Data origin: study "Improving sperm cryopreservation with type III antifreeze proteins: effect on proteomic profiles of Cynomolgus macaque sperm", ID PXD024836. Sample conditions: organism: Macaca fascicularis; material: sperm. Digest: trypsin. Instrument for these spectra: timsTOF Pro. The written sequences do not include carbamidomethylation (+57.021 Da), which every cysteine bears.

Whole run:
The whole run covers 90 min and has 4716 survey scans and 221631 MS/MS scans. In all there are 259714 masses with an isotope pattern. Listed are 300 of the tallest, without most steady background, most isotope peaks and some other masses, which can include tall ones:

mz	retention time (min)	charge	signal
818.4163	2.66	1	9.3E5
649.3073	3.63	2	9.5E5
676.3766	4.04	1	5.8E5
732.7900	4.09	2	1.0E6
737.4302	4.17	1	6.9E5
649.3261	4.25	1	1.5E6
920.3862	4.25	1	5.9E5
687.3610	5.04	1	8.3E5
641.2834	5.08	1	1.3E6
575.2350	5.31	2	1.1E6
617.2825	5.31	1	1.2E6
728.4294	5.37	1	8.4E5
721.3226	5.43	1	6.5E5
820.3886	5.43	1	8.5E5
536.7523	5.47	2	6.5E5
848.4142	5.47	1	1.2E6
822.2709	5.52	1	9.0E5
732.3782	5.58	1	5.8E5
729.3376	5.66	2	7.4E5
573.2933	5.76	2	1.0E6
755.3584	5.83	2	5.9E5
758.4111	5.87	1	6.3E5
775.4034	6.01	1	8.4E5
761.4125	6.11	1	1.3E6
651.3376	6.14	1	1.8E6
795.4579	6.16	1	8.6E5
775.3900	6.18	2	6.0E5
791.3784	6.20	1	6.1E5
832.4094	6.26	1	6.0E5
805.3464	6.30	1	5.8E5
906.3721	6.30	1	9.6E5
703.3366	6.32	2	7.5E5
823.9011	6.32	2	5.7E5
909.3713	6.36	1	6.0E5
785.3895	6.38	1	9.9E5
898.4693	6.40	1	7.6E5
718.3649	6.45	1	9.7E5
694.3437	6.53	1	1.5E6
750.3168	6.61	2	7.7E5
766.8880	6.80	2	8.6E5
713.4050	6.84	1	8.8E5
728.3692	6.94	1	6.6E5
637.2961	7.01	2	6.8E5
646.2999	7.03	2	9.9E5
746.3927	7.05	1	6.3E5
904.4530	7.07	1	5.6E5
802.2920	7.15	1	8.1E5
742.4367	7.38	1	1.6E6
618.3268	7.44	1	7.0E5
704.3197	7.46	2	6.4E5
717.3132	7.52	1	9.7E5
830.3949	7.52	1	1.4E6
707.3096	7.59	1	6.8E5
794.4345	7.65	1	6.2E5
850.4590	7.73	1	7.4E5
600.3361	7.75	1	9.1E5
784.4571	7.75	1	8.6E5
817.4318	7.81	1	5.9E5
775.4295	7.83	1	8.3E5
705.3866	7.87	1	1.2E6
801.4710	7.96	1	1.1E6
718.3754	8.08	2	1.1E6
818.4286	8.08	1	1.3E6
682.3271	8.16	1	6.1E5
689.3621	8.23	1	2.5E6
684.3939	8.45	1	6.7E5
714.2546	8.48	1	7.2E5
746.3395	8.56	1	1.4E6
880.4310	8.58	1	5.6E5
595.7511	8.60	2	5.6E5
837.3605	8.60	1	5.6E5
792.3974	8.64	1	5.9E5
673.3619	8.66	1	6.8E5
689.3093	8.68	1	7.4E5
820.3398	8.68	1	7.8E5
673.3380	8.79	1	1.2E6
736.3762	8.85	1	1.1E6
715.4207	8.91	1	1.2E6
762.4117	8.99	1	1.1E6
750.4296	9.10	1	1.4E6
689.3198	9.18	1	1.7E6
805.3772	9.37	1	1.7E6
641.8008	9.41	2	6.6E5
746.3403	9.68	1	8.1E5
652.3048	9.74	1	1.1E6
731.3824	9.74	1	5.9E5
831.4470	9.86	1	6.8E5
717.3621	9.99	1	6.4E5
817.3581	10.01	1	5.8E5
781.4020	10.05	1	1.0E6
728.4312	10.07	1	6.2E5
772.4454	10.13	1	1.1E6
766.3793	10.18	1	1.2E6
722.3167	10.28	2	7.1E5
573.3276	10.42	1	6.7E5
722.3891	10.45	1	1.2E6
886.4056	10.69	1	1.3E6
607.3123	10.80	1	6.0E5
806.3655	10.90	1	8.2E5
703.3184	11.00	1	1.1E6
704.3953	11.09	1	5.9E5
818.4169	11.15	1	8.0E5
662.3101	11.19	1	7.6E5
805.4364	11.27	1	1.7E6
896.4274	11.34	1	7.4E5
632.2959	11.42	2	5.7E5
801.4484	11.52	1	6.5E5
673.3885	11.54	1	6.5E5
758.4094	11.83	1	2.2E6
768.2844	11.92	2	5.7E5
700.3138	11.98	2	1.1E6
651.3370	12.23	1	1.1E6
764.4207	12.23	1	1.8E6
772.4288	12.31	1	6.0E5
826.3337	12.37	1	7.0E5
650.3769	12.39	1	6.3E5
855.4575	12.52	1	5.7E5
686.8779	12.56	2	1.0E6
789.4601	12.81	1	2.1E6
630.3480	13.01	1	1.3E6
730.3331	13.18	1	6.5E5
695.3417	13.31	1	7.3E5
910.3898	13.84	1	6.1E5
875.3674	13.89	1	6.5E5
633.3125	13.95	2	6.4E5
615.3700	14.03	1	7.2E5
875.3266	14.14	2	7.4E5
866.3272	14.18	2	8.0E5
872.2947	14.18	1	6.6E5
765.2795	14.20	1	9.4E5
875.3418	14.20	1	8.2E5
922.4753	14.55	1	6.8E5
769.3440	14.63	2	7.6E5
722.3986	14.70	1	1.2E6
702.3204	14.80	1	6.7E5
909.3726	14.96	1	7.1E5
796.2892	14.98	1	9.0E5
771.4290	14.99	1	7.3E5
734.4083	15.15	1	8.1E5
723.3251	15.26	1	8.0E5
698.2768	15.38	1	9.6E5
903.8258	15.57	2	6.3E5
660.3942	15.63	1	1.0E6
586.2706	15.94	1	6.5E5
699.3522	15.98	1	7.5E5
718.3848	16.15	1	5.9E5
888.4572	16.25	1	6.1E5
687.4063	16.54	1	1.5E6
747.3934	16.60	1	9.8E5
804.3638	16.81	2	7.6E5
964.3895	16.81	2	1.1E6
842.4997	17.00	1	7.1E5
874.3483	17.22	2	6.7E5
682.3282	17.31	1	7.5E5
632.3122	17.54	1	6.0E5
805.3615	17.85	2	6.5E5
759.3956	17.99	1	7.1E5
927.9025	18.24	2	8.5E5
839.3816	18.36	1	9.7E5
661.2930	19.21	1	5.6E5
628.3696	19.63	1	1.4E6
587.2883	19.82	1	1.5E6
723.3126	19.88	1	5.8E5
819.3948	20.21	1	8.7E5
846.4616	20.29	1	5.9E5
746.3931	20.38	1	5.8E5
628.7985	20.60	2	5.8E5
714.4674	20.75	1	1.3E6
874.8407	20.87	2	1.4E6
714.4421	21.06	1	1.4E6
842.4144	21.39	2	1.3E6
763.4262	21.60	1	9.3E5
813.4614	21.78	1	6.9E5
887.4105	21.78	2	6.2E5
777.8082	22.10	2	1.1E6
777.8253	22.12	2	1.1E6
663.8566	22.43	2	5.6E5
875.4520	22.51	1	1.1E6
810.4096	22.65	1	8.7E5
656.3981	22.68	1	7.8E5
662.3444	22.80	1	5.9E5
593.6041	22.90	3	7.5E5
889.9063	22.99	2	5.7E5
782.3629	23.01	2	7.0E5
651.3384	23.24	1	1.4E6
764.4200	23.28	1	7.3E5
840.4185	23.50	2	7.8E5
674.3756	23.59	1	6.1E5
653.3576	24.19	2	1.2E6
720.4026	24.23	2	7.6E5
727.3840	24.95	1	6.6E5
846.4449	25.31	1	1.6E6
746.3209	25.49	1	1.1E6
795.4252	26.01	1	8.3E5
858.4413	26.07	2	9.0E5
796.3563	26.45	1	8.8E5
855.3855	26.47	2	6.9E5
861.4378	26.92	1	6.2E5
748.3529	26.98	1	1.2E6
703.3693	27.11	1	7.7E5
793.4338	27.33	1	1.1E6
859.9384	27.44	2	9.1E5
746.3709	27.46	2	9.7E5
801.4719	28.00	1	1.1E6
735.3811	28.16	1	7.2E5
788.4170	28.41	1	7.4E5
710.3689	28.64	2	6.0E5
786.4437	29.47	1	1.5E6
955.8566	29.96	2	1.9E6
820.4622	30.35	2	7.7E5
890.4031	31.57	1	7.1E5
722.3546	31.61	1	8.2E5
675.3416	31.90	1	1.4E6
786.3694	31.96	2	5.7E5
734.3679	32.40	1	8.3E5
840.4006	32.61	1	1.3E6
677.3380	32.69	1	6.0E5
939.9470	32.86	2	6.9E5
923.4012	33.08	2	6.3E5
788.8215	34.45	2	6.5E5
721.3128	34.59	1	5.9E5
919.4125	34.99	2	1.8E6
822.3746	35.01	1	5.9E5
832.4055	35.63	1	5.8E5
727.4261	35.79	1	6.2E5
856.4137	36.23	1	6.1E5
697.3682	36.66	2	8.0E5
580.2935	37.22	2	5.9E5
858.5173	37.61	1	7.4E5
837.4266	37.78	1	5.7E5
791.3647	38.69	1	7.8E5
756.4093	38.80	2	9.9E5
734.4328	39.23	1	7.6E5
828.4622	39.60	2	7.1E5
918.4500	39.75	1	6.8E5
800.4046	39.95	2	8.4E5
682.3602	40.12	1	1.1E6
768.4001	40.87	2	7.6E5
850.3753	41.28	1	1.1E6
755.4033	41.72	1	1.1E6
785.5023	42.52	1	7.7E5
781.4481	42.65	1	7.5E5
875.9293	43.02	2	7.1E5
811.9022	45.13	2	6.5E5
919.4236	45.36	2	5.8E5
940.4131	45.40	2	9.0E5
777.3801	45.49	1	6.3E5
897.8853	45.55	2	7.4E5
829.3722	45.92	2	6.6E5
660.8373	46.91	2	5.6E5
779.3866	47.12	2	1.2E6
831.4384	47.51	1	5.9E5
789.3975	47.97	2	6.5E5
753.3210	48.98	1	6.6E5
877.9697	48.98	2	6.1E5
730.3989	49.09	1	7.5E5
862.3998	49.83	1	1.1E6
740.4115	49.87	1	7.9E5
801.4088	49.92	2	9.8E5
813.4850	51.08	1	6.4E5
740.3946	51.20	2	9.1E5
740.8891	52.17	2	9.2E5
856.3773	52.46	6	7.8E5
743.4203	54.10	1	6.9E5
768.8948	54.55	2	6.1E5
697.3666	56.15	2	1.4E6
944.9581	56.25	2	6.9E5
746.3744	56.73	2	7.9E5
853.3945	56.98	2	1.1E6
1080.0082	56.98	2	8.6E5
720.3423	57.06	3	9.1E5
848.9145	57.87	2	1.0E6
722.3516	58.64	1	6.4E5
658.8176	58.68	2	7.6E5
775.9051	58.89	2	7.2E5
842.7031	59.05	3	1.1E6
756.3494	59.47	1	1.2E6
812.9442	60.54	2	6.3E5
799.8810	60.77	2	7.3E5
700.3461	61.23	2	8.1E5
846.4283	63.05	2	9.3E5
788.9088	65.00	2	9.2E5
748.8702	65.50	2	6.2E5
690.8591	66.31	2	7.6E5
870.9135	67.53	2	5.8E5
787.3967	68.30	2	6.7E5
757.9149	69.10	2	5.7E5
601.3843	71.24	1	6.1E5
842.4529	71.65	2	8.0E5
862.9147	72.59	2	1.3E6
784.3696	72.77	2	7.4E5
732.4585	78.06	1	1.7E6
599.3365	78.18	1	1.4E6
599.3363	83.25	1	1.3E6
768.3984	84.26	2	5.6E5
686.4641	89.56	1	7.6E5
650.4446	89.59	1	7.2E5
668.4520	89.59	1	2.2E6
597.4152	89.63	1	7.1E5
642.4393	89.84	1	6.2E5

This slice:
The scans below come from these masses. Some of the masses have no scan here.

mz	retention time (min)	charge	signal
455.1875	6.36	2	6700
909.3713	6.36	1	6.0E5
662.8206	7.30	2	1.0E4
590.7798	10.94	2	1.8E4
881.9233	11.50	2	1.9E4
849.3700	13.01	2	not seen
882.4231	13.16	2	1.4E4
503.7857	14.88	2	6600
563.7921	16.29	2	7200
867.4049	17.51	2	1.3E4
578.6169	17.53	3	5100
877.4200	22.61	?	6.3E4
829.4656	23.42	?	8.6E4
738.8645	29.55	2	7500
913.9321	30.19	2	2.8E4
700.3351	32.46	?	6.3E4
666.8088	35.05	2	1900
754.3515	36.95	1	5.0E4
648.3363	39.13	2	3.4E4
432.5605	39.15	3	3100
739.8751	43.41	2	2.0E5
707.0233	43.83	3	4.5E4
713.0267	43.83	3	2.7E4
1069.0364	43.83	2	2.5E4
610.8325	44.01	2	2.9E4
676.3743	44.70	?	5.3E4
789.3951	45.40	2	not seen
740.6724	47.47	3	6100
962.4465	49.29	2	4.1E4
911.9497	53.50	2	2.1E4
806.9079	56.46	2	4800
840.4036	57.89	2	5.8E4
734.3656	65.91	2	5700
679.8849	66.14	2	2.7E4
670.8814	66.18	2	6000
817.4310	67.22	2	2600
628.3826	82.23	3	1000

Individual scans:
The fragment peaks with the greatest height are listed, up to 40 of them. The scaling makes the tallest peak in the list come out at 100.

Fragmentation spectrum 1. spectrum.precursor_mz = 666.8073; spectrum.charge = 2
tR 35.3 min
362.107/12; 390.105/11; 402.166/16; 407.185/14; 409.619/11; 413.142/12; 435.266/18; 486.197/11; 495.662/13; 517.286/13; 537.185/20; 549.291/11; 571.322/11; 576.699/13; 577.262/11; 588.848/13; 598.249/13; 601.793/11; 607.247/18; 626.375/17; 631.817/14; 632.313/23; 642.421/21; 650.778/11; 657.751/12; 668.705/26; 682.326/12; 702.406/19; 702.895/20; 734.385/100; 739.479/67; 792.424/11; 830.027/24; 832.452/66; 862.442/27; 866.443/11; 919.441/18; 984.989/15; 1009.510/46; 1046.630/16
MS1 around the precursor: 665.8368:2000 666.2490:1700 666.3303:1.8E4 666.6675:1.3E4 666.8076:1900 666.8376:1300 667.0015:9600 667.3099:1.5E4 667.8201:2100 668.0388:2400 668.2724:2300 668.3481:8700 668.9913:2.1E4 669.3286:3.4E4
Sequence: YCFQGNQFLR, probability 0.65; alternatively something unlisted, probability 0.35
Peak annotations:
ion	m/z
y3	435.266
y6	734.385
y7	862.442
y8	1009.510

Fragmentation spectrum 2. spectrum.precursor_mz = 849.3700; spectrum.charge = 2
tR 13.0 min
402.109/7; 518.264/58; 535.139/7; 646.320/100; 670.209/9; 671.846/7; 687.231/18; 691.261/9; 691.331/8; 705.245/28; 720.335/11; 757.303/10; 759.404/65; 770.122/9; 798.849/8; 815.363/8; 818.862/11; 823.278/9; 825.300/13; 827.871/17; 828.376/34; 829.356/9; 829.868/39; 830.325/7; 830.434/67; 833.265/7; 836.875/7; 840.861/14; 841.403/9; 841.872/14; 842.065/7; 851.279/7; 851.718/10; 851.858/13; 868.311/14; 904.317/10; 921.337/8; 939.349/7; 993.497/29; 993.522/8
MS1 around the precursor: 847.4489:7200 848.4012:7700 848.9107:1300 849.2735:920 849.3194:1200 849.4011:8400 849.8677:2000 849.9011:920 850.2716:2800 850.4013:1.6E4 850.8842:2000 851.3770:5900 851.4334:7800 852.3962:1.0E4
Sequence: EECDK[+43.0058]YALQSQQR, probability 0.90
Peak annotations:
ion	m/z
y4	518.264
y5	646.320
y6	759.404
y7	830.434
y8	993.522
y11^2+	720.335
b5	705.245
b6	868.311
b7	939.349
b5-H2O	687.231
b6-NH3	851.279
b7-H2O	921.337
parent-NH3^2+	840.861

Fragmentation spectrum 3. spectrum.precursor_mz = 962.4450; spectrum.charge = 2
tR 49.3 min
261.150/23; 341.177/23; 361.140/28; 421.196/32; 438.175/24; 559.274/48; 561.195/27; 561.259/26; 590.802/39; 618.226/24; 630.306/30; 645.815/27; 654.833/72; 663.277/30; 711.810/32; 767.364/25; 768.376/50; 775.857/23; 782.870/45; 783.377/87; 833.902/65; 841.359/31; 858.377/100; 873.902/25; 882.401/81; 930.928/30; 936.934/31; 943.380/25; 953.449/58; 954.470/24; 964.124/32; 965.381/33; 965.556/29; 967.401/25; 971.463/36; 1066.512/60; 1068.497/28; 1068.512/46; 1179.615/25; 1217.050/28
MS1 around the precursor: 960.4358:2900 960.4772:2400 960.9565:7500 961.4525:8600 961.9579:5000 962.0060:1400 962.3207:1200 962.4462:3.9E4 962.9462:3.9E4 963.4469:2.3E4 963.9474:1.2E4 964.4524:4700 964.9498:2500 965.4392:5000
Sequence: [-17.0265]-QFTPCQLLADHANSPNK, probability 0.90
Peak annotations:
ion	m/z
y2	261.150
y5	559.274
y6	630.306
y7	767.364
y8	882.401
y9	953.449
y10	1066.512
y11	1179.615
y14^2+	782.870
b7	858.377
b8	971.463
y3-NH3	341.177
y12-NH3^2+	645.815
b7-NH3	841.359

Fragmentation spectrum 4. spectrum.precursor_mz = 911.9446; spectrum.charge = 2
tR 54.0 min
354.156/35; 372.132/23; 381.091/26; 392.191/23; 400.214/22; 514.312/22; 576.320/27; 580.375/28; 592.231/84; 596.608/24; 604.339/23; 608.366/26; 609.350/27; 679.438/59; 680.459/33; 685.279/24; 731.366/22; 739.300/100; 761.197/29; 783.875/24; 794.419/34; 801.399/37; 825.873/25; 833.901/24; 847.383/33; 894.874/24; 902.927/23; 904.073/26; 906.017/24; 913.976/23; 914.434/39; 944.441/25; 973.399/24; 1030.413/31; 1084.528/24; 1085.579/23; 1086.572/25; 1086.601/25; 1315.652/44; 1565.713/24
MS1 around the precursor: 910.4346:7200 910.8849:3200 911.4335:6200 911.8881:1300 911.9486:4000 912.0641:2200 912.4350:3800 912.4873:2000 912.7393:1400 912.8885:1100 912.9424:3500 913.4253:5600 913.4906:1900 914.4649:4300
Sequence: KPVIAAVNGYAFGGGCEL, probability 0.80; alternatively something unlisted, probability 0.20
Peak annotations:
ion	m/z
y6	592.231
y7	739.300
y9	973.399
y10	1030.413
b6	580.375
b7	679.438

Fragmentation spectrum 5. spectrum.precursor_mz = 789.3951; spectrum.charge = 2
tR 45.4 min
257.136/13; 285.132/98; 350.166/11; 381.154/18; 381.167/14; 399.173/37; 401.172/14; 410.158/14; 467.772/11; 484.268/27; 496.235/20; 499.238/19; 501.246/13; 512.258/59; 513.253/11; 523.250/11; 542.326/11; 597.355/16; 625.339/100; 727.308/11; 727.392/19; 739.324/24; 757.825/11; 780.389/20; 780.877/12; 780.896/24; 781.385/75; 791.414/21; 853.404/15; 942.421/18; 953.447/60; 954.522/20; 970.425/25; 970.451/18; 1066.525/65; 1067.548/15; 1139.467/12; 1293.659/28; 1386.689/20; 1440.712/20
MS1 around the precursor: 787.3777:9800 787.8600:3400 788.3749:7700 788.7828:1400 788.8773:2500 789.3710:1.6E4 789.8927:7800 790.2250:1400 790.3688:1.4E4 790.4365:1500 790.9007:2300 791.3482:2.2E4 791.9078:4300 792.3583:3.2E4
Sequence: HFNIITINEFSDK, probability 0.99
Peak annotations:
ion	m/z
y4	496.235
y6	739.324
y8	953.447
y9	1066.525
y11	1293.659
y12	1440.712
b2	285.132
b3	399.173
b4	512.258
b5	625.339
b3-H2O	381.167
a2	257.136
parent-H2O^2+	780.389
parent-NH3^2+	780.877
parent-H2O^2+ iso1	780.896

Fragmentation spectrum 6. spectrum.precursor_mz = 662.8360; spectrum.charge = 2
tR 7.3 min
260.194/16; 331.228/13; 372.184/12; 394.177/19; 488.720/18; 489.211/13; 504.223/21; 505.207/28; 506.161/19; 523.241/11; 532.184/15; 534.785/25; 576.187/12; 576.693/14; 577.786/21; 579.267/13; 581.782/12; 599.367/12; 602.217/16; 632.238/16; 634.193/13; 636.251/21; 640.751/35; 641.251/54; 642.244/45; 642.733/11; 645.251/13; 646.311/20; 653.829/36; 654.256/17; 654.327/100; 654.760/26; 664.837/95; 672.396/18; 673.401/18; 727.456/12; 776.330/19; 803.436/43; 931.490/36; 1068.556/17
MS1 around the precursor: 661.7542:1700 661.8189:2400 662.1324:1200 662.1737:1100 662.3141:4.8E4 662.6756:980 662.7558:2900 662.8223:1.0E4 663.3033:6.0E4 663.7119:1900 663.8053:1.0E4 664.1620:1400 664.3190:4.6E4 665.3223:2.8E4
Sequence: QQHQMVNQALK, probability 0.99
Peak annotations:
ion	m/z
y2	260.194
y3	331.228
y6	672.396
y7	803.436
y8	931.490
y9	1068.556
y9^2+	534.785
b3	394.177
b4-H2O	504.223
b4-NH3	505.207
b5-NH3	636.251
b8-H2O^2+	488.720
b8-NH3^2+	489.211
parent-H2O^2+	653.829
parent-NH3^2+	654.327

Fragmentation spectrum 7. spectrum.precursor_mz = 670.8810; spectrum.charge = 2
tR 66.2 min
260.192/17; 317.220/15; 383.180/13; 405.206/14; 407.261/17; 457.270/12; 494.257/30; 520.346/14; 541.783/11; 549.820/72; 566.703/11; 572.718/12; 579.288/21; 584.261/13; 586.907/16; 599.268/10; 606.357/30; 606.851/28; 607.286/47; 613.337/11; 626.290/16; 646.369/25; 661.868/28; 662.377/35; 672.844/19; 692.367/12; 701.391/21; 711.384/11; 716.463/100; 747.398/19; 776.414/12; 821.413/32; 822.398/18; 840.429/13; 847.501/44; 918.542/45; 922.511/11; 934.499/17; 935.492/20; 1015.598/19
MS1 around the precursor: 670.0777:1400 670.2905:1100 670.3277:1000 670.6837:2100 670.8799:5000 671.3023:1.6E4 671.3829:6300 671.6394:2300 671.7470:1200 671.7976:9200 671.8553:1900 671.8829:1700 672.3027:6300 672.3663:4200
Sequence: ELT[-18.0106]PAMPVIFIK, probability 0.90
Peak annotations:
ion	m/z
y2	260.192
y3	407.261
y4	520.346
y6	716.463
y7	847.501
y8	918.542
y9	1015.598
y10^2+	549.820
y11^2+	606.357
b5	494.257
b8	821.413
b9	934.499
b4-H2O	405.206
b6-H2O	607.286
parent-H2O^2+	661.868
parent-NH3^2+	662.377

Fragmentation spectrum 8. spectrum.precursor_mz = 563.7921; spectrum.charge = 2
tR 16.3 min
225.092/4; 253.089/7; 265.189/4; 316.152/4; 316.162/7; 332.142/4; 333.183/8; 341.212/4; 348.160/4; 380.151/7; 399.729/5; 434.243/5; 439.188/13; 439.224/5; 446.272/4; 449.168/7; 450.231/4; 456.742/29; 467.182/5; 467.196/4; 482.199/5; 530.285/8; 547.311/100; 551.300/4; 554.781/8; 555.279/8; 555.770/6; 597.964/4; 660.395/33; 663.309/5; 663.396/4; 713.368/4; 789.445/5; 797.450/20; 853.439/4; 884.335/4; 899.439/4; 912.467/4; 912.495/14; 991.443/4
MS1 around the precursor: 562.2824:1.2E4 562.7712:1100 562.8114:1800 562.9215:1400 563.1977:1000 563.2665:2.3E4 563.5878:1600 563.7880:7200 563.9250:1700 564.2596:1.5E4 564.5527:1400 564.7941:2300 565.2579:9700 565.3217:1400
Sequence: DVDHITLSAR, probability 0.99
Peak annotations:
ion	m/z
y3	333.183
y4	446.272
y5	547.311
y6	660.395
y7	797.450
y8	912.467
y8^2+	456.742
b4	467.182
y3-NH3	316.162
y5-NH3	530.285
b4-H2O	449.168
b6-H2O	663.309
a4	439.188
parent-H2O^2+	554.781
parent-NH3^2+	555.279
int DH	253.089

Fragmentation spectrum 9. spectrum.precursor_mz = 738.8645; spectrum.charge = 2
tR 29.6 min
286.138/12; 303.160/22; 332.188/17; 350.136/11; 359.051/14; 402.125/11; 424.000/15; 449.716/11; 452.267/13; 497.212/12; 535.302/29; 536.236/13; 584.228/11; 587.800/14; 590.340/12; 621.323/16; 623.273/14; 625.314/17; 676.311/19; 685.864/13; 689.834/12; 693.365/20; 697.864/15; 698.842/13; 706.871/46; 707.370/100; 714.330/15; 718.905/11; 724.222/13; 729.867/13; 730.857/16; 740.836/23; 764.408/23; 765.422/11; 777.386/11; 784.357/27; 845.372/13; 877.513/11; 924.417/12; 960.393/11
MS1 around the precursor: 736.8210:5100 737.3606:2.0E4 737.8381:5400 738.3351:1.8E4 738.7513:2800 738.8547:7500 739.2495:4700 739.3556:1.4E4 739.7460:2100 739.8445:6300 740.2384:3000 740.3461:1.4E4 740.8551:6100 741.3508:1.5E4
Sequence: QD[-18.0106]LM[+15.9949]NIAGTTLSSK, probability 0.35; alternatively something unlisted, probability 0.65
Peak annotations:
ion	m/z
y5	535.302
y7	693.365
y8	764.408
b7	784.357
y3-H2O	303.160
b9-H2O	924.417
parent-H2O^2+	729.867

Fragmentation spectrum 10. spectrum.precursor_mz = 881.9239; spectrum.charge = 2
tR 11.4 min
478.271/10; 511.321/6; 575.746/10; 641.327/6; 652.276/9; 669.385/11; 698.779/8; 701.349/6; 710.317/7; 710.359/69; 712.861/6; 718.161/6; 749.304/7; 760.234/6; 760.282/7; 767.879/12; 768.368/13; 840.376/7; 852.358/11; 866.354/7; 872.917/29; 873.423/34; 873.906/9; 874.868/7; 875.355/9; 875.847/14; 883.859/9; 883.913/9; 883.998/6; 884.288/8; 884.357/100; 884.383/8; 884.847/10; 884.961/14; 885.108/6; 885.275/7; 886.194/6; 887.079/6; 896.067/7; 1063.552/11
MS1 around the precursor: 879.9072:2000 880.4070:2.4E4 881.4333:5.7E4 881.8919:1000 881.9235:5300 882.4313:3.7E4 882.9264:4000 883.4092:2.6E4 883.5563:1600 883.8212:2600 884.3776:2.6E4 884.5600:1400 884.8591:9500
Sequence: EVDPSATHQEASGPPLK, probability 0.90
Peak annotations:
ion	m/z
y5	511.321
y7	669.385
y10	1063.552
y14^2+	710.359
y15^2+	767.879
y14-H2O^2+	701.349
parent-H2O^2+	872.917
parent-NH3^2+	873.423

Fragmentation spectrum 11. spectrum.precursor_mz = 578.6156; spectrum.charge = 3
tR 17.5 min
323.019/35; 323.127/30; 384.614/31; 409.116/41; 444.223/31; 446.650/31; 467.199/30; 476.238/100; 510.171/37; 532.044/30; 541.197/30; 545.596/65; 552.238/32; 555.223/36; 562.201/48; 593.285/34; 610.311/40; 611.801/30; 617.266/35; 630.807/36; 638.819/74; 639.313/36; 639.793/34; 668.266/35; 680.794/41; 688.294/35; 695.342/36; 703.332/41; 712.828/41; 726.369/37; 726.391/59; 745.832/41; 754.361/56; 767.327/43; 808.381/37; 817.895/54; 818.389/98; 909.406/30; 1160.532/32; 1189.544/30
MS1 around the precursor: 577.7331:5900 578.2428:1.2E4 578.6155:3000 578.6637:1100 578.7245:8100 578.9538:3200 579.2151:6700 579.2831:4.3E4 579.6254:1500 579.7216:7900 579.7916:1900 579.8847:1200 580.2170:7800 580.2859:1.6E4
Sequence: VGATEGHDLQHISNQK, probability 0.90
Peak annotations:
ion	m/z
y4	476.238
y6	726.391
y10^2+	610.311
y11^2+	638.819
y12^2+	703.332
y15^2+	817.895
y15^3+	545.596
b8	767.327

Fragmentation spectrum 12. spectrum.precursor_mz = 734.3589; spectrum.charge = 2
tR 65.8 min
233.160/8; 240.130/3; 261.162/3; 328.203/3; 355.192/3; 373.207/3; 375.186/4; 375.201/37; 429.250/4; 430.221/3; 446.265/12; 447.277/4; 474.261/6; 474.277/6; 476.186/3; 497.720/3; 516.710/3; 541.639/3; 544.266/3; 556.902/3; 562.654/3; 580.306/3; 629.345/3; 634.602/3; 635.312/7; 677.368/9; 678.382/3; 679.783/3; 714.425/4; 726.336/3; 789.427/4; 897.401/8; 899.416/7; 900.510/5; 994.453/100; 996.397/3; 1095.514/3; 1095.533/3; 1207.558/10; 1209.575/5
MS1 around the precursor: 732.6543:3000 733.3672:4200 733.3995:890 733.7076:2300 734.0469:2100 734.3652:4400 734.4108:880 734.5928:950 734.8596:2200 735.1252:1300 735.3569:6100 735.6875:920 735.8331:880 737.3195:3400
Sequence: FLNVPFDSIMER, probability 0.70; alternatively something unlisted, probability 0.30
Peak annotations:
ion	m/z
y5	635.312
y7	897.401
y8	994.453
y10	1207.558
b2	261.162
b3	375.201
b4	474.277
a2	233.160

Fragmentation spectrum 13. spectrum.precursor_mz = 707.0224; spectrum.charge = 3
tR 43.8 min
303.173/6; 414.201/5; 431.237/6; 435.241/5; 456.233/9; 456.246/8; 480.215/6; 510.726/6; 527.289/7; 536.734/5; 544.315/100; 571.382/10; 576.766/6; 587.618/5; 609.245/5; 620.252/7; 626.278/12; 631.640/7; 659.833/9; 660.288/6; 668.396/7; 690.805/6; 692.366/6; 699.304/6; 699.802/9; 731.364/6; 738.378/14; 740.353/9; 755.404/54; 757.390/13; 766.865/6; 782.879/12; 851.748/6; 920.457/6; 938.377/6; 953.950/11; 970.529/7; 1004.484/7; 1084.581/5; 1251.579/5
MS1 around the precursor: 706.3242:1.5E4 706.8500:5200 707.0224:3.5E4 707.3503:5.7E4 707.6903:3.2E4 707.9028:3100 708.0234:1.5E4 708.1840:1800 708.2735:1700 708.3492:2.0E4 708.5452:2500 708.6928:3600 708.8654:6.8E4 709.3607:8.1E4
Sequence: LVNEVHEVDDTIQT[-18.0106]LQQR, probability 0.90
Peak annotations:
ion	m/z
y2	303.173
y3	431.237
y4	544.315
y6	755.404
y9	1084.581
y13^2+	782.879
y16^2+	953.950
b4	456.246
b6	692.366
b8	920.457
b11	1251.579
b11^2+	626.278
y3-NH3	414.201
y4-NH3	527.289
y6-NH3	738.378
int NEVH	480.215

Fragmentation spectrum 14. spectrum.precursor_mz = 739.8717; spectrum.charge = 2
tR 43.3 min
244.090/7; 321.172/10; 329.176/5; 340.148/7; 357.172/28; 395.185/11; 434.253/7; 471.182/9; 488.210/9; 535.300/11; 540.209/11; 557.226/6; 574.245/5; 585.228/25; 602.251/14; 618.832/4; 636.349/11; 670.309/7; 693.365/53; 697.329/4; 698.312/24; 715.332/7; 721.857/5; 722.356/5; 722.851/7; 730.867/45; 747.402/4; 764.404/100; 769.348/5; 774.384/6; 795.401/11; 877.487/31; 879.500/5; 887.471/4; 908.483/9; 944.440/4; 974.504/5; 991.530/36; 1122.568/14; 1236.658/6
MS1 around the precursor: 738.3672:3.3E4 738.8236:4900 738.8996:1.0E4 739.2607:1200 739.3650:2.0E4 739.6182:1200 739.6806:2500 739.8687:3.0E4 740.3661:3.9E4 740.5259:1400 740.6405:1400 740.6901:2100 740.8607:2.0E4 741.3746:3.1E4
Sequence: QDLMNIAGTTLSSK, probability 0.99
Peak annotations:
ion	m/z
y3	321.172
y4	434.253
y5	535.300
y6	636.349
y7	693.365
y8	764.404
y9	877.487
y10	991.530
y11	1122.568
b2	244.090
b3	357.172
b4	488.210
b5	602.251
b6	715.332
b9	944.440
y10-NH3	974.504
b3-NH3	340.148
b4-NH3	471.182
b5-NH3	585.228
b6-H2O	697.329
b6-NH3	698.312
b7-NH3	769.348
a3	329.176
parent-H2O^2+	730.867

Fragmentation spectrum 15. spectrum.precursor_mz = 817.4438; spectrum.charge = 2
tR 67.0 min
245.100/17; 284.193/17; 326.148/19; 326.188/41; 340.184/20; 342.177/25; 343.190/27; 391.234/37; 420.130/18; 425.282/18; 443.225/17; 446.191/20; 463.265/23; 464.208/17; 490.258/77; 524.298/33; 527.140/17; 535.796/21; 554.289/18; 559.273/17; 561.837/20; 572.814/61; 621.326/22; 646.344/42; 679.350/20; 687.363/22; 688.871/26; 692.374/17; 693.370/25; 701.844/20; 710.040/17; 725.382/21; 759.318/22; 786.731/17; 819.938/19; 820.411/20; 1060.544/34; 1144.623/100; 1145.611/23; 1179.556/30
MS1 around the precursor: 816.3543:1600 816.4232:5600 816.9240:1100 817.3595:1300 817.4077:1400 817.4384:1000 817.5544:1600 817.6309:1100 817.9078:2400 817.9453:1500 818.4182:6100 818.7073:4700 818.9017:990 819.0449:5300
Sequence: LASAFPLELAYVPSR, probability 0.80; alternatively something unlisted, probability 0.20
Peak annotations:
ion	m/z
y5	621.326
y6	692.374
y9^2+	524.298
y10	1144.623
y10^2+	572.814
y11^2+	646.344
y13^2+	725.382
b4	343.190
b5	490.258
y3-NH3	342.177
int PLE	340.184
int PLELAY	687.363

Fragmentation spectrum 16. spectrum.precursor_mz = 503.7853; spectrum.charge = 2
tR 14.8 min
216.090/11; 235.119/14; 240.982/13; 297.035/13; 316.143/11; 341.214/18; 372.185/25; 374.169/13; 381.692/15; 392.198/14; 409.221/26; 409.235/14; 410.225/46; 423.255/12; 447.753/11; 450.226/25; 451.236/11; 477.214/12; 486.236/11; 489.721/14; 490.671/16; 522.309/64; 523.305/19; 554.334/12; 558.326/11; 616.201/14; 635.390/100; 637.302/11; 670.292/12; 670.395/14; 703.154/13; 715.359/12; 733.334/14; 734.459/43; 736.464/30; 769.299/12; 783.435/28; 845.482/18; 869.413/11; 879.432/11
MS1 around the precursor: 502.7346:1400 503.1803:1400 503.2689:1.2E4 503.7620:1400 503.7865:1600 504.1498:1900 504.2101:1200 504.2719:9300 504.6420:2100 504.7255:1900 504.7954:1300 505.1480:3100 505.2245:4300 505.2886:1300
Sequence: GSQVIIPHR, probability 0.99
Peak annotations:
ion	m/z
y3	409.221
y4	522.309
y5	635.390
y6	734.459
b4	372.185
y3-NH3	392.198
y7-NH3	845.482
y7-NH3^2+	423.255
int QVI	341.214

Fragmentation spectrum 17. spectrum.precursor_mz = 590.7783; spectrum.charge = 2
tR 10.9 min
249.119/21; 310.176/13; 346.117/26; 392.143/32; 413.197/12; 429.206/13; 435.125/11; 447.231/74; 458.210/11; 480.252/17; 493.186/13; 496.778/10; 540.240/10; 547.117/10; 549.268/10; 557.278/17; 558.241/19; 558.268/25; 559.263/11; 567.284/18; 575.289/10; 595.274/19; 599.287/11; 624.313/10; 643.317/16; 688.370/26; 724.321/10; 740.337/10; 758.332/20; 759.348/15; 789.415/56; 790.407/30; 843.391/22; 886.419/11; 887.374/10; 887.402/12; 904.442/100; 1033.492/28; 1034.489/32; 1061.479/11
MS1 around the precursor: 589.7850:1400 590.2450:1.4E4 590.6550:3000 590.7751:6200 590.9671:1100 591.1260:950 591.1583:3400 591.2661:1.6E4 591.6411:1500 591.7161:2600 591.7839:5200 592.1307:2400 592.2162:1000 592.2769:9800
Sequence: FEDTLQHYK, probability 0.99
Peak annotations:
ion	m/z
y2	310.176
y3	447.231
y4	575.289
y5	688.370
y6	789.415
y7	904.442
y8	1033.492
b3	392.143
b4	493.186
y4-H2O	557.278
y4-NH3	558.268
y7-H2O	886.419
y7-NH3	887.402
a2	249.119
int TLQH	480.252
y8 iso1	1034.489

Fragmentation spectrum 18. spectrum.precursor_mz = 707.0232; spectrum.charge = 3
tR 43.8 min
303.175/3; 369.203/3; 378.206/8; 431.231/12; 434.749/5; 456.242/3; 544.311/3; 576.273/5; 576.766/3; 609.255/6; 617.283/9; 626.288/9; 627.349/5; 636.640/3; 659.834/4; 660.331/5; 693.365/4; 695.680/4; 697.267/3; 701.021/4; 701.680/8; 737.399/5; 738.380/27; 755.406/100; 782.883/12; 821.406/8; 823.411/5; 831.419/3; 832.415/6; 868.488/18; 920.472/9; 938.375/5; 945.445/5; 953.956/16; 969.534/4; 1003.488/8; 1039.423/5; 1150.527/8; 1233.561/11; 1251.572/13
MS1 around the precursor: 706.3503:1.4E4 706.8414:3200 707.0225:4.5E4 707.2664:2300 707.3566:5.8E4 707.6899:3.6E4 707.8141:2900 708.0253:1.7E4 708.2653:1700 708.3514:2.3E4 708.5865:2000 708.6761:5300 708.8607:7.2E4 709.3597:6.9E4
Same precursor as scan 13 and at about the same time. Shared peaks include scan 13's b11, b11^2+, y2, y3, y4, y6, y13^2+ and y16^2+.
Sequence: LVNEVHEVDDTIQT[-18.0106]LQQR, probability 0.90
Peak annotations:
ion	m/z
y2	303.175
y3	431.231
y4	544.311
y5	627.349
y6	755.406
y6^2+	378.206
y7	868.488
y7^2+	434.749
y8	969.534
y13^2+	782.883
y14^2+	832.415
y16^2+	953.956
y17^2+	1003.488
b4	456.242
b7	821.406
b8	920.472
b10	1150.527
b11	1251.572
b11^2+	626.288
y6-H2O	737.399
y6-NH3	738.380
y6-H2O^2+	369.203
y14-H2O^2+	823.411
y16-NH3^2+	945.445
b11-H2O	1233.561
b11-H2O^2+	617.283
parent-H2O^3+	701.021

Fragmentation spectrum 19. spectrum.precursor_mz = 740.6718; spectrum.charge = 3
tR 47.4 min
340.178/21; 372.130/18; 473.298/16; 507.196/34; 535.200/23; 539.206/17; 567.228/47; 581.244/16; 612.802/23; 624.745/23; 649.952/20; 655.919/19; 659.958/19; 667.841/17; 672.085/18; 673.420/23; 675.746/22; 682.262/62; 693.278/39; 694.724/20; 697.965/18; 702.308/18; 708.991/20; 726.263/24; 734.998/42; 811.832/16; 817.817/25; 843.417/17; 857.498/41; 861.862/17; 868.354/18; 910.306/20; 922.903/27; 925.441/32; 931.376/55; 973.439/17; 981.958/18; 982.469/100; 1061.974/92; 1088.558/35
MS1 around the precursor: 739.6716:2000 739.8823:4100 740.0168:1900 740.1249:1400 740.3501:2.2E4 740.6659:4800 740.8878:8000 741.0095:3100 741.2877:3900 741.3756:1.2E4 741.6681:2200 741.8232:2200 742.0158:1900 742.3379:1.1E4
Sequence: PCNYWFQHDDSPSLNIVK, probability 0.99
Peak annotations:
ion	m/z
y4	473.298
y6	673.420
y8	857.498
y11^2+	612.802
y14^2+	843.417
y16^2+	981.958
y17^2+	1061.974
b3	372.130
b4	535.200
b6	868.354
b8^2+	567.228
b9^2+	624.745
b10^2+	682.262
b13^2+	817.817
b15^2+	931.376
y12-H2O^2+	667.841
y16-NH3^2+	973.439
a4	507.196
parent-NH3^3+	734.998

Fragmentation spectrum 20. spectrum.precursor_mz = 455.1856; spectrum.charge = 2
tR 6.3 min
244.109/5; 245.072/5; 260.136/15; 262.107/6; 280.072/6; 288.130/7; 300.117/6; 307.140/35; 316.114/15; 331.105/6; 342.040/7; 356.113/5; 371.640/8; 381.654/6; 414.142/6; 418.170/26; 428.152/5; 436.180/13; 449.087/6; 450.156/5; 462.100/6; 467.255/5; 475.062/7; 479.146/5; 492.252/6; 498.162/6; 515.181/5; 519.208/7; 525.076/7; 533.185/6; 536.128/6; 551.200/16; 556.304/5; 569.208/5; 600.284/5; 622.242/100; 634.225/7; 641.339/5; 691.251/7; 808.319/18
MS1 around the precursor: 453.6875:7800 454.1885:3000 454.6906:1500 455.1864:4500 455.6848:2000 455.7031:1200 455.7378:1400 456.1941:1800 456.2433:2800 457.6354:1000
Sequence: TWADECK, probability 0.95
Peak annotations:
ion	m/z
y2	307.140
y3	436.180
y4	551.200
y5	622.242
y6	808.319
b2	288.130
y3-H2O	418.170
a2	260.136
int DE	245.072

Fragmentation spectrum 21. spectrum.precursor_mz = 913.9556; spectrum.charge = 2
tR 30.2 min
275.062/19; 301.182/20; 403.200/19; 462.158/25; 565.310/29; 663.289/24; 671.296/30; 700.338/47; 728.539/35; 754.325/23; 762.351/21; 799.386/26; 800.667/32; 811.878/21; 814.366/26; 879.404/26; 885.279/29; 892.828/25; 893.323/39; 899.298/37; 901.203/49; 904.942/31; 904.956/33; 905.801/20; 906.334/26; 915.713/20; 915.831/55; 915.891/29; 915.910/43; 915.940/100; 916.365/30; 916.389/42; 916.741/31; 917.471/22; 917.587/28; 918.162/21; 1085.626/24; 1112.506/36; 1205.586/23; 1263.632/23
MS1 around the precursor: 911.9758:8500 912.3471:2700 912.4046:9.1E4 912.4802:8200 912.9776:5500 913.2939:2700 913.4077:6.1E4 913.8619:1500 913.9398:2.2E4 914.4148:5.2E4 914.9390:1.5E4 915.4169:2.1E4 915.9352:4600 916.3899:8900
Sequence: GTAVVHGTIQTVNEDTGK, probability 0.50; alternatively something unlisted, probability 0.50
Peak annotations:
ion	m/z
y6	663.289
y7	762.351
y11	1205.586
y13^2+	700.338
b6	565.310
parent-H2O^2+	904.956

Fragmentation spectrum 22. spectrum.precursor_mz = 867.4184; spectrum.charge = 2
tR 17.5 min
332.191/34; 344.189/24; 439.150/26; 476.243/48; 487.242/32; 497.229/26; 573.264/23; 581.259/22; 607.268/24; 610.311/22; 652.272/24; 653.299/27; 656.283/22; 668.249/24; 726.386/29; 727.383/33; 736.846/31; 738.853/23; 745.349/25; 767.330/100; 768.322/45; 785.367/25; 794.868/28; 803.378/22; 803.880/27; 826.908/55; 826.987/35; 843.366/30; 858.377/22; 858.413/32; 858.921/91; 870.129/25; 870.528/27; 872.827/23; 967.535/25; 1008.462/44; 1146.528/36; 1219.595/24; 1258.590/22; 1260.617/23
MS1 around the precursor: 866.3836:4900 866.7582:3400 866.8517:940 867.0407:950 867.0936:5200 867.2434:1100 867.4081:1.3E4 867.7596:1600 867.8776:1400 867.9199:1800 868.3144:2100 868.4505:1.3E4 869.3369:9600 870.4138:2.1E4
Same neutral mass as scan 11, at another charge and at about the same time. The peaks in common include that scan's b8, y4, y6 and y10^2+.
Sequence: VGATEGHDLQHISNQK, probability 0.50; alternatively something unlisted, probability 0.50
Peak annotations:
ion	m/z
y4	476.243
y6	726.386
y8	967.535
y10	1219.595
y10^2+	610.311
b8	767.330
b10	1008.462
b11^2+	573.264
b12	1258.590
y13-NH3^2+	745.349
b6-H2O	497.229
b15-H2O^2+	785.367
parent-H2O^2+	858.413
parent-NH3^2+	858.921

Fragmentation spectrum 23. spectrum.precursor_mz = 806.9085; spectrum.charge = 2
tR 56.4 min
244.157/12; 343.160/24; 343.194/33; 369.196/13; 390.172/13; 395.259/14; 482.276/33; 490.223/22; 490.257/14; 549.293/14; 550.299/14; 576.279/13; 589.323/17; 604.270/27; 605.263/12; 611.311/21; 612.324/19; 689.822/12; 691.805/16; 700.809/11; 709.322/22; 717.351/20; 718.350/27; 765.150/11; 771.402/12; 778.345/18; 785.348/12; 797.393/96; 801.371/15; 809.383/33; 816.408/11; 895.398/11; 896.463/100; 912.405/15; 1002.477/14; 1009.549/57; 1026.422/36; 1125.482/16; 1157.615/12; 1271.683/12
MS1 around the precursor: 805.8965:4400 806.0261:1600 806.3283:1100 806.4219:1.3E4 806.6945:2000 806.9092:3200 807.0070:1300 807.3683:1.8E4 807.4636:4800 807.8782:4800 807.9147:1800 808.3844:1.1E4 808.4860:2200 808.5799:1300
Sequence: DVGANFIVWEIHGR, probability 0.90
Peak annotations:
ion	m/z
y3	369.196
y4	482.276
y5	611.311
y6	797.393
y7	896.463
y8	1009.549
b4	343.160
b6	604.270
b7	717.351
b8	816.408
b9	1002.477
int GANF	390.172

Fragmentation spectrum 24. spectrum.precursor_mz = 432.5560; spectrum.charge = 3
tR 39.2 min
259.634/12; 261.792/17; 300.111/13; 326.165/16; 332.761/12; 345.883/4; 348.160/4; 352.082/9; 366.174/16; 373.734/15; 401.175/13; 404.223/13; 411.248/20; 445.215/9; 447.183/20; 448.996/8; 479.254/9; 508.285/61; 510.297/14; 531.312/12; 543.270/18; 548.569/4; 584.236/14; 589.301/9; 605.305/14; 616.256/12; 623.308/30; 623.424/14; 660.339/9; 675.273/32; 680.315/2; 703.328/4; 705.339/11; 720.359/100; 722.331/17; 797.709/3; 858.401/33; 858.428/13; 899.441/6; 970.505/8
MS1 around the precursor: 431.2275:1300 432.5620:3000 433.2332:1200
Sequence: PLDIHPDSFVR, probability 0.99
Peak annotations:
ion	m/z
y4	508.285
y5	623.308
y6	720.359
y8	970.505
y9^2+	543.270
b3	326.165
y3-NH3	404.223
y5-H2O	605.305
y6-NH3	703.328
int DIH	366.174
int PDSF	447.183
int LDIH	479.254

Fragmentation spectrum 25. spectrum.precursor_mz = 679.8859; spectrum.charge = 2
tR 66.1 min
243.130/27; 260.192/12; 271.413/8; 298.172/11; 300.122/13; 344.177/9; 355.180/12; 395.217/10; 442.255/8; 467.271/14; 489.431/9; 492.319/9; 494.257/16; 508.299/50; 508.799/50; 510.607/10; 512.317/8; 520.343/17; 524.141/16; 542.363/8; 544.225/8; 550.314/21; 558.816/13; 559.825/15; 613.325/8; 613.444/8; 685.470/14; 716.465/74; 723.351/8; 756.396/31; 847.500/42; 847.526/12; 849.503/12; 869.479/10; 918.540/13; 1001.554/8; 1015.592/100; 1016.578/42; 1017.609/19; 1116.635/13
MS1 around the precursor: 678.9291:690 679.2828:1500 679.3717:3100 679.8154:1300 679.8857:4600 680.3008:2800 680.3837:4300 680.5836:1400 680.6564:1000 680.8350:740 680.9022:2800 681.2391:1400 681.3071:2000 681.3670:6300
Compared with scan 7, this peptide measures about 18.01 Da heavier. Shared peaks include scan 7's y2, y4, y6, y7, y8 and y9. Shifted by that mass, divided by the ion's charge: that scan's y10^2+ to 558.816.
Sequence: ELTPAMPVIFIK, probability 0.99
Peak annotations:
ion	m/z
y2	260.192
y4	520.343
y6	716.465
y7	847.500
y8	918.540
y9	1015.592
y9^2+	508.299
y10	1116.635
y10^2+	558.816
b2	243.130
b3	344.177
y10-NH3^2+	550.314
b5-H2O	494.257
y9^2+ iso1	508.799

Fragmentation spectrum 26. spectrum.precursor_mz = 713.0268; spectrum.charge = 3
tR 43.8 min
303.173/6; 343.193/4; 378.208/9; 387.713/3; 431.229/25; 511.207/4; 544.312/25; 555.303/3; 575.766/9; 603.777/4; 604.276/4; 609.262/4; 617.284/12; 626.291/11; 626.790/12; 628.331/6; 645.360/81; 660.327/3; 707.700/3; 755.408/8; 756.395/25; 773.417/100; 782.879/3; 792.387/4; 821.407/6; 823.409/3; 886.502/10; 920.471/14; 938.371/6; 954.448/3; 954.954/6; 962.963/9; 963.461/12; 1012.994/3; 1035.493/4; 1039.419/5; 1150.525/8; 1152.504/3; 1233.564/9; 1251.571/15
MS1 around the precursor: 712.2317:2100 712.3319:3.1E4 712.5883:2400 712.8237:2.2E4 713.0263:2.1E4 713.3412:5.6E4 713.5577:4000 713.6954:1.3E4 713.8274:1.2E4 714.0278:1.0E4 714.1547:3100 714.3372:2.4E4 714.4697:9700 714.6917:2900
Against scan 18, this peptide measures about 18.01 Da heavier. The peaks in common include that scan's b7, b8, b10, b11, b11^2+, y2, y3 and y4. Moved by the same mass, divided by the ion's charge: scan 18's y5 to 645.360, y6 to 773.417, y7 to 886.502, y16^2+ to 962.963.
Sequence: LVNEVHEVDDTIQTLQQR, probability 0.99
Peak annotations:
ion	m/z
y2	303.173
y3	431.229
y4	544.312
y5	645.360
y6	773.417
y7	886.502
y16^2+	962.963
b5	555.303
b7	821.407
b8	920.471
b9	1035.493
b10	1150.525
b10^2+	575.766
b11	1251.571
b11^2+	626.291
y5-NH3	628.331
y6-H2O	755.408
y6-NH3	756.395
y6-H2O^2+	378.208
y13-H2O^2+	782.879
y16-NH3^2+	954.448
b11-H2O	1233.564
b11-H2O^2+	617.284
int TIQ	343.193
b11^2+ iso1	626.790
y16-NH3^2+ iso1	954.954
y16^2+ iso1	963.461

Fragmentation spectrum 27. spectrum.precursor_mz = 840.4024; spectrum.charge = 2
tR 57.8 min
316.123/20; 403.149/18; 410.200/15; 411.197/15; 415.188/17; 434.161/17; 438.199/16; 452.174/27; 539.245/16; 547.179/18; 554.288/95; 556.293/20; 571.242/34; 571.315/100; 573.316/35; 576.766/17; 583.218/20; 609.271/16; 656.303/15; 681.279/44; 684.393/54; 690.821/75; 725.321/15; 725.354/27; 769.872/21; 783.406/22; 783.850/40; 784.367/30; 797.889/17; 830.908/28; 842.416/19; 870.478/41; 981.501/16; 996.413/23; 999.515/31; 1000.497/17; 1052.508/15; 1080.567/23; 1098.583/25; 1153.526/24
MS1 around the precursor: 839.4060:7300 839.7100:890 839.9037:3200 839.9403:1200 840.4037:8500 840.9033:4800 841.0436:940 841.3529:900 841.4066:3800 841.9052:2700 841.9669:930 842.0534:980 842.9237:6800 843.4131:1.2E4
Sequence: unknown

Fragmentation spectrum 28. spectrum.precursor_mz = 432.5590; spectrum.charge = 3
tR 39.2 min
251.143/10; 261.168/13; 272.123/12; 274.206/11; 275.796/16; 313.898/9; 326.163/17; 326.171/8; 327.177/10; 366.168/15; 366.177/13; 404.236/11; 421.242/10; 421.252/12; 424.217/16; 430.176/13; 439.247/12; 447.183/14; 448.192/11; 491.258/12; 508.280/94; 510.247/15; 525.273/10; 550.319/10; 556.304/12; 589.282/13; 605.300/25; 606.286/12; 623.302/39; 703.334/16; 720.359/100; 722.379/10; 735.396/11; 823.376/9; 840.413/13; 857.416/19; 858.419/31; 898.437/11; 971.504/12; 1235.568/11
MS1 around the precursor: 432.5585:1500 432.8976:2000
Same precursor as scan 24 and at about the same time. Shared peaks include that scan's b3, y4, y5 and y6.
Sequence: PLDIHPDSFVR, probability 0.99
Peak annotations:
ion	m/z
y3	421.252
y4	508.280
y5	623.302
y6	720.359
y7	857.416
b3	326.171
b4	439.247
y4-NH3	491.258
y5-H2O	605.300
y5-NH3	606.286
y6-NH3	703.334
b4-H2O	421.242
int PDSF	447.183

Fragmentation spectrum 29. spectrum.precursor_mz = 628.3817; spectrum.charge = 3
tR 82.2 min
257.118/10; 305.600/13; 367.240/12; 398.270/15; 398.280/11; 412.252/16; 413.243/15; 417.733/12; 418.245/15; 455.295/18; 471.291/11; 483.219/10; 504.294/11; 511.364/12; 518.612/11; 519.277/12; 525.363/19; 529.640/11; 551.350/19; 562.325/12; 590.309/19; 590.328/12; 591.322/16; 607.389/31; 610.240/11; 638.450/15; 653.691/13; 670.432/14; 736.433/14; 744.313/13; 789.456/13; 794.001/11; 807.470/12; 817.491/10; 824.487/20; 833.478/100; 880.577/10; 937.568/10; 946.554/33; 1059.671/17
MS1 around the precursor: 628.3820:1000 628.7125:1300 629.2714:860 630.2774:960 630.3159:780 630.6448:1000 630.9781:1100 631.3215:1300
Sequence: GAGAIGLLK[+43.0058]ILPEIIHPK, probability 0.35; alternatively something unlisted, probability 0.65
Peak annotations:
ion	m/z
y5	607.389
y6	736.433
y7	833.478
y8	946.554
y9	1059.671
b4	257.118
b9	824.487
b10	937.568
b9-NH3	807.470
int LLK[+43.0058]	398.270
int GLLK[+43.0058]	455.295

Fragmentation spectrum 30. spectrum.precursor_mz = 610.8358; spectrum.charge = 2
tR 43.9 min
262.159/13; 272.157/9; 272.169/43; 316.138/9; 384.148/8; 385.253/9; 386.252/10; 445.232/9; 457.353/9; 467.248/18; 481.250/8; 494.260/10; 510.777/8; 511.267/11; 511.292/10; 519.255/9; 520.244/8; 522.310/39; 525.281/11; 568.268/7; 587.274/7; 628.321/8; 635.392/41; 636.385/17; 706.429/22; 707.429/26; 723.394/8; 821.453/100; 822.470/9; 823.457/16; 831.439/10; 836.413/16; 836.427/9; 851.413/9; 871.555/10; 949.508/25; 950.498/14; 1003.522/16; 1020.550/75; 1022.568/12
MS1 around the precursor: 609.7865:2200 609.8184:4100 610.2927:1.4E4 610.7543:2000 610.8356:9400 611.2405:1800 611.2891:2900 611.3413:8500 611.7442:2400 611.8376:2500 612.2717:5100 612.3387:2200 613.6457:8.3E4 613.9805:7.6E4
Sequence: SIAQDALHIPR, probability 0.99
Peak annotations:
ion	m/z
y2	272.169
y3	385.253
y4	522.310
y5	635.392
y6	706.429
y7	821.453
y9	1020.550
y9^2+	510.777
b3	272.157
b8	836.427
b9	949.508
y9-NH3	1003.522
b6-H2O	568.268

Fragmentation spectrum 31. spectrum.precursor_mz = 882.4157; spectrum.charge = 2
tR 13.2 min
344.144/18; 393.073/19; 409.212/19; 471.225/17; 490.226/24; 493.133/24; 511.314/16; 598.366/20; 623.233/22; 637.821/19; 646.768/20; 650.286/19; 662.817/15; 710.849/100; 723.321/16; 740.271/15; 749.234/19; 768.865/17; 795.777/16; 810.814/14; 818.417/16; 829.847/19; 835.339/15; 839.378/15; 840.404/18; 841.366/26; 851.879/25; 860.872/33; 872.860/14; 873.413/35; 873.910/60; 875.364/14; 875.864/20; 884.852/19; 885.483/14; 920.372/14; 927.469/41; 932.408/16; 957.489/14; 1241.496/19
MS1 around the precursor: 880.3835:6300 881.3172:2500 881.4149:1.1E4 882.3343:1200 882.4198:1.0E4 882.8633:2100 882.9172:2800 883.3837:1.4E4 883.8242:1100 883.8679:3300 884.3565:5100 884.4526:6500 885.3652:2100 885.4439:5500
Sequence: EVDPSATHQ[+0.9840]EASGPPLK, probability 0.25; alternatively something unlisted, probability 0.75
Peak annotations:
ion	m/z
y5	511.314
y6	598.366
y9	927.469
y14^2+	710.849
b3	344.144
b13-H2O^2+	646.768
parent-H2O^2+	873.413
parent-NH3^2+	873.910

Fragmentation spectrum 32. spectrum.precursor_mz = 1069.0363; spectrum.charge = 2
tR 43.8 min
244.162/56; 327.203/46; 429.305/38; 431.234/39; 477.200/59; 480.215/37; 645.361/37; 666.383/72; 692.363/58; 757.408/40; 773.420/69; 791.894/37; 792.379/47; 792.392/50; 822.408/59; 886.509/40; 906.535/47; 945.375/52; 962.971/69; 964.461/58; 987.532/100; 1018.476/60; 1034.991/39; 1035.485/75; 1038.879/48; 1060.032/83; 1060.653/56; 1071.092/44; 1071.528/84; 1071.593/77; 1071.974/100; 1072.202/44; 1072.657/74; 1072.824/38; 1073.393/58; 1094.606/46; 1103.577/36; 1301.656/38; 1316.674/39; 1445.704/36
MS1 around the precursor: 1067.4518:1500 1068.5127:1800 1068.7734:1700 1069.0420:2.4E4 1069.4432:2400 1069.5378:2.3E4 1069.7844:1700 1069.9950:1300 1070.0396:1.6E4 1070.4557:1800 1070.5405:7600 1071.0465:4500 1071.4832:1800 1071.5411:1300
Same neutral mass as scan 26, at another charge and at about the same time. Recurring here: scan 26's b9, y3, y5, y6, y7 and y16^2+.
Sequence: LVNEVHEVDDTIQTLQQR, probability 0.99
Peak annotations:
ion	m/z
y3	431.234
y5	645.361
y6	773.420
y7	886.509
y11	1316.674
y12	1445.704
y13^2+	791.894
y16^2+	962.971
b3	327.203
b6	692.363
b9	1035.485
b9-NH3	1018.476
parent-H2O^2+	1060.032
int NEVH	480.215
y13^2+ iso1	792.392

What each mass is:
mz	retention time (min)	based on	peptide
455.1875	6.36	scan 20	TWADECK
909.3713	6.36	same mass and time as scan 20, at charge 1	TWADECK
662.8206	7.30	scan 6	QQHQMVNQALK
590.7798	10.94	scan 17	FEDTLQHYK
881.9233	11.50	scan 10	EVDPSATHQEASGPPLK
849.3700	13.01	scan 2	EECDK[+43.0058]YALQSQQR
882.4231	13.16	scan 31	EVDPSATHQ[+0.9840]EASGPPLK (only a guess)
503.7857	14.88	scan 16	GSQVIIPHR
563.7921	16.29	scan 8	DVDHITLSAR
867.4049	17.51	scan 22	VGATEGHDLQHISNQK (uncertain)
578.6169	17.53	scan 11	VGATEGHDLQHISNQK
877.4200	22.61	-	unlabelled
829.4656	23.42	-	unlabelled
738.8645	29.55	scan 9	QD[-18.0106]LM[+15.9949]NIAGTTLSSK (only a guess)
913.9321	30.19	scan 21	GTAVVHGTIQTVNEDTGK (uncertain)
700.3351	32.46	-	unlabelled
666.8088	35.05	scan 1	YCFQGNQFLR (uncertain)
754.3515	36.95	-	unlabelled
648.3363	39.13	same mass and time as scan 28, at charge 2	PLDIHPDSFVR
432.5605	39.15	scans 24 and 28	PLDIHPDSFVR
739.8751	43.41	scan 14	QDLMNIAGTTLSSK
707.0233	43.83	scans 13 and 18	LVNEVHEVDDTIQT[-18.0106]LQQR
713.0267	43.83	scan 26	LVNEVHEVDDTIQTLQQR
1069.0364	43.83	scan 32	LVNEVHEVDDTIQTLQQR
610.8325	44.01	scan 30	SIAQDALHIPR
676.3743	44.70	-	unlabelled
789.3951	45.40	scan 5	HFNIITINEFSDK
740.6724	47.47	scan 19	PCNYWFQHDDSPSLNIVK
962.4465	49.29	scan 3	[-17.0265]-QFTPCQLLADHANSPNK
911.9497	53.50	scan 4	KPVIAAVNGYAFGGGCEL (uncertain)
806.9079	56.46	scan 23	DVGANFIVWEIHGR
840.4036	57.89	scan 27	unlabelled
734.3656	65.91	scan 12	FLNVPFDSIMER (uncertain)
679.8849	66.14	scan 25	ELTPAMPVIFIK
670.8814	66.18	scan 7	ELT[-18.0106]PAMPVIFIK
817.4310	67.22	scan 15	LASAFPLELAYVPSR (uncertain)
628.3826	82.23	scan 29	GAGAIGLLK[+43.0058]ILPEIIHPK (only a guess)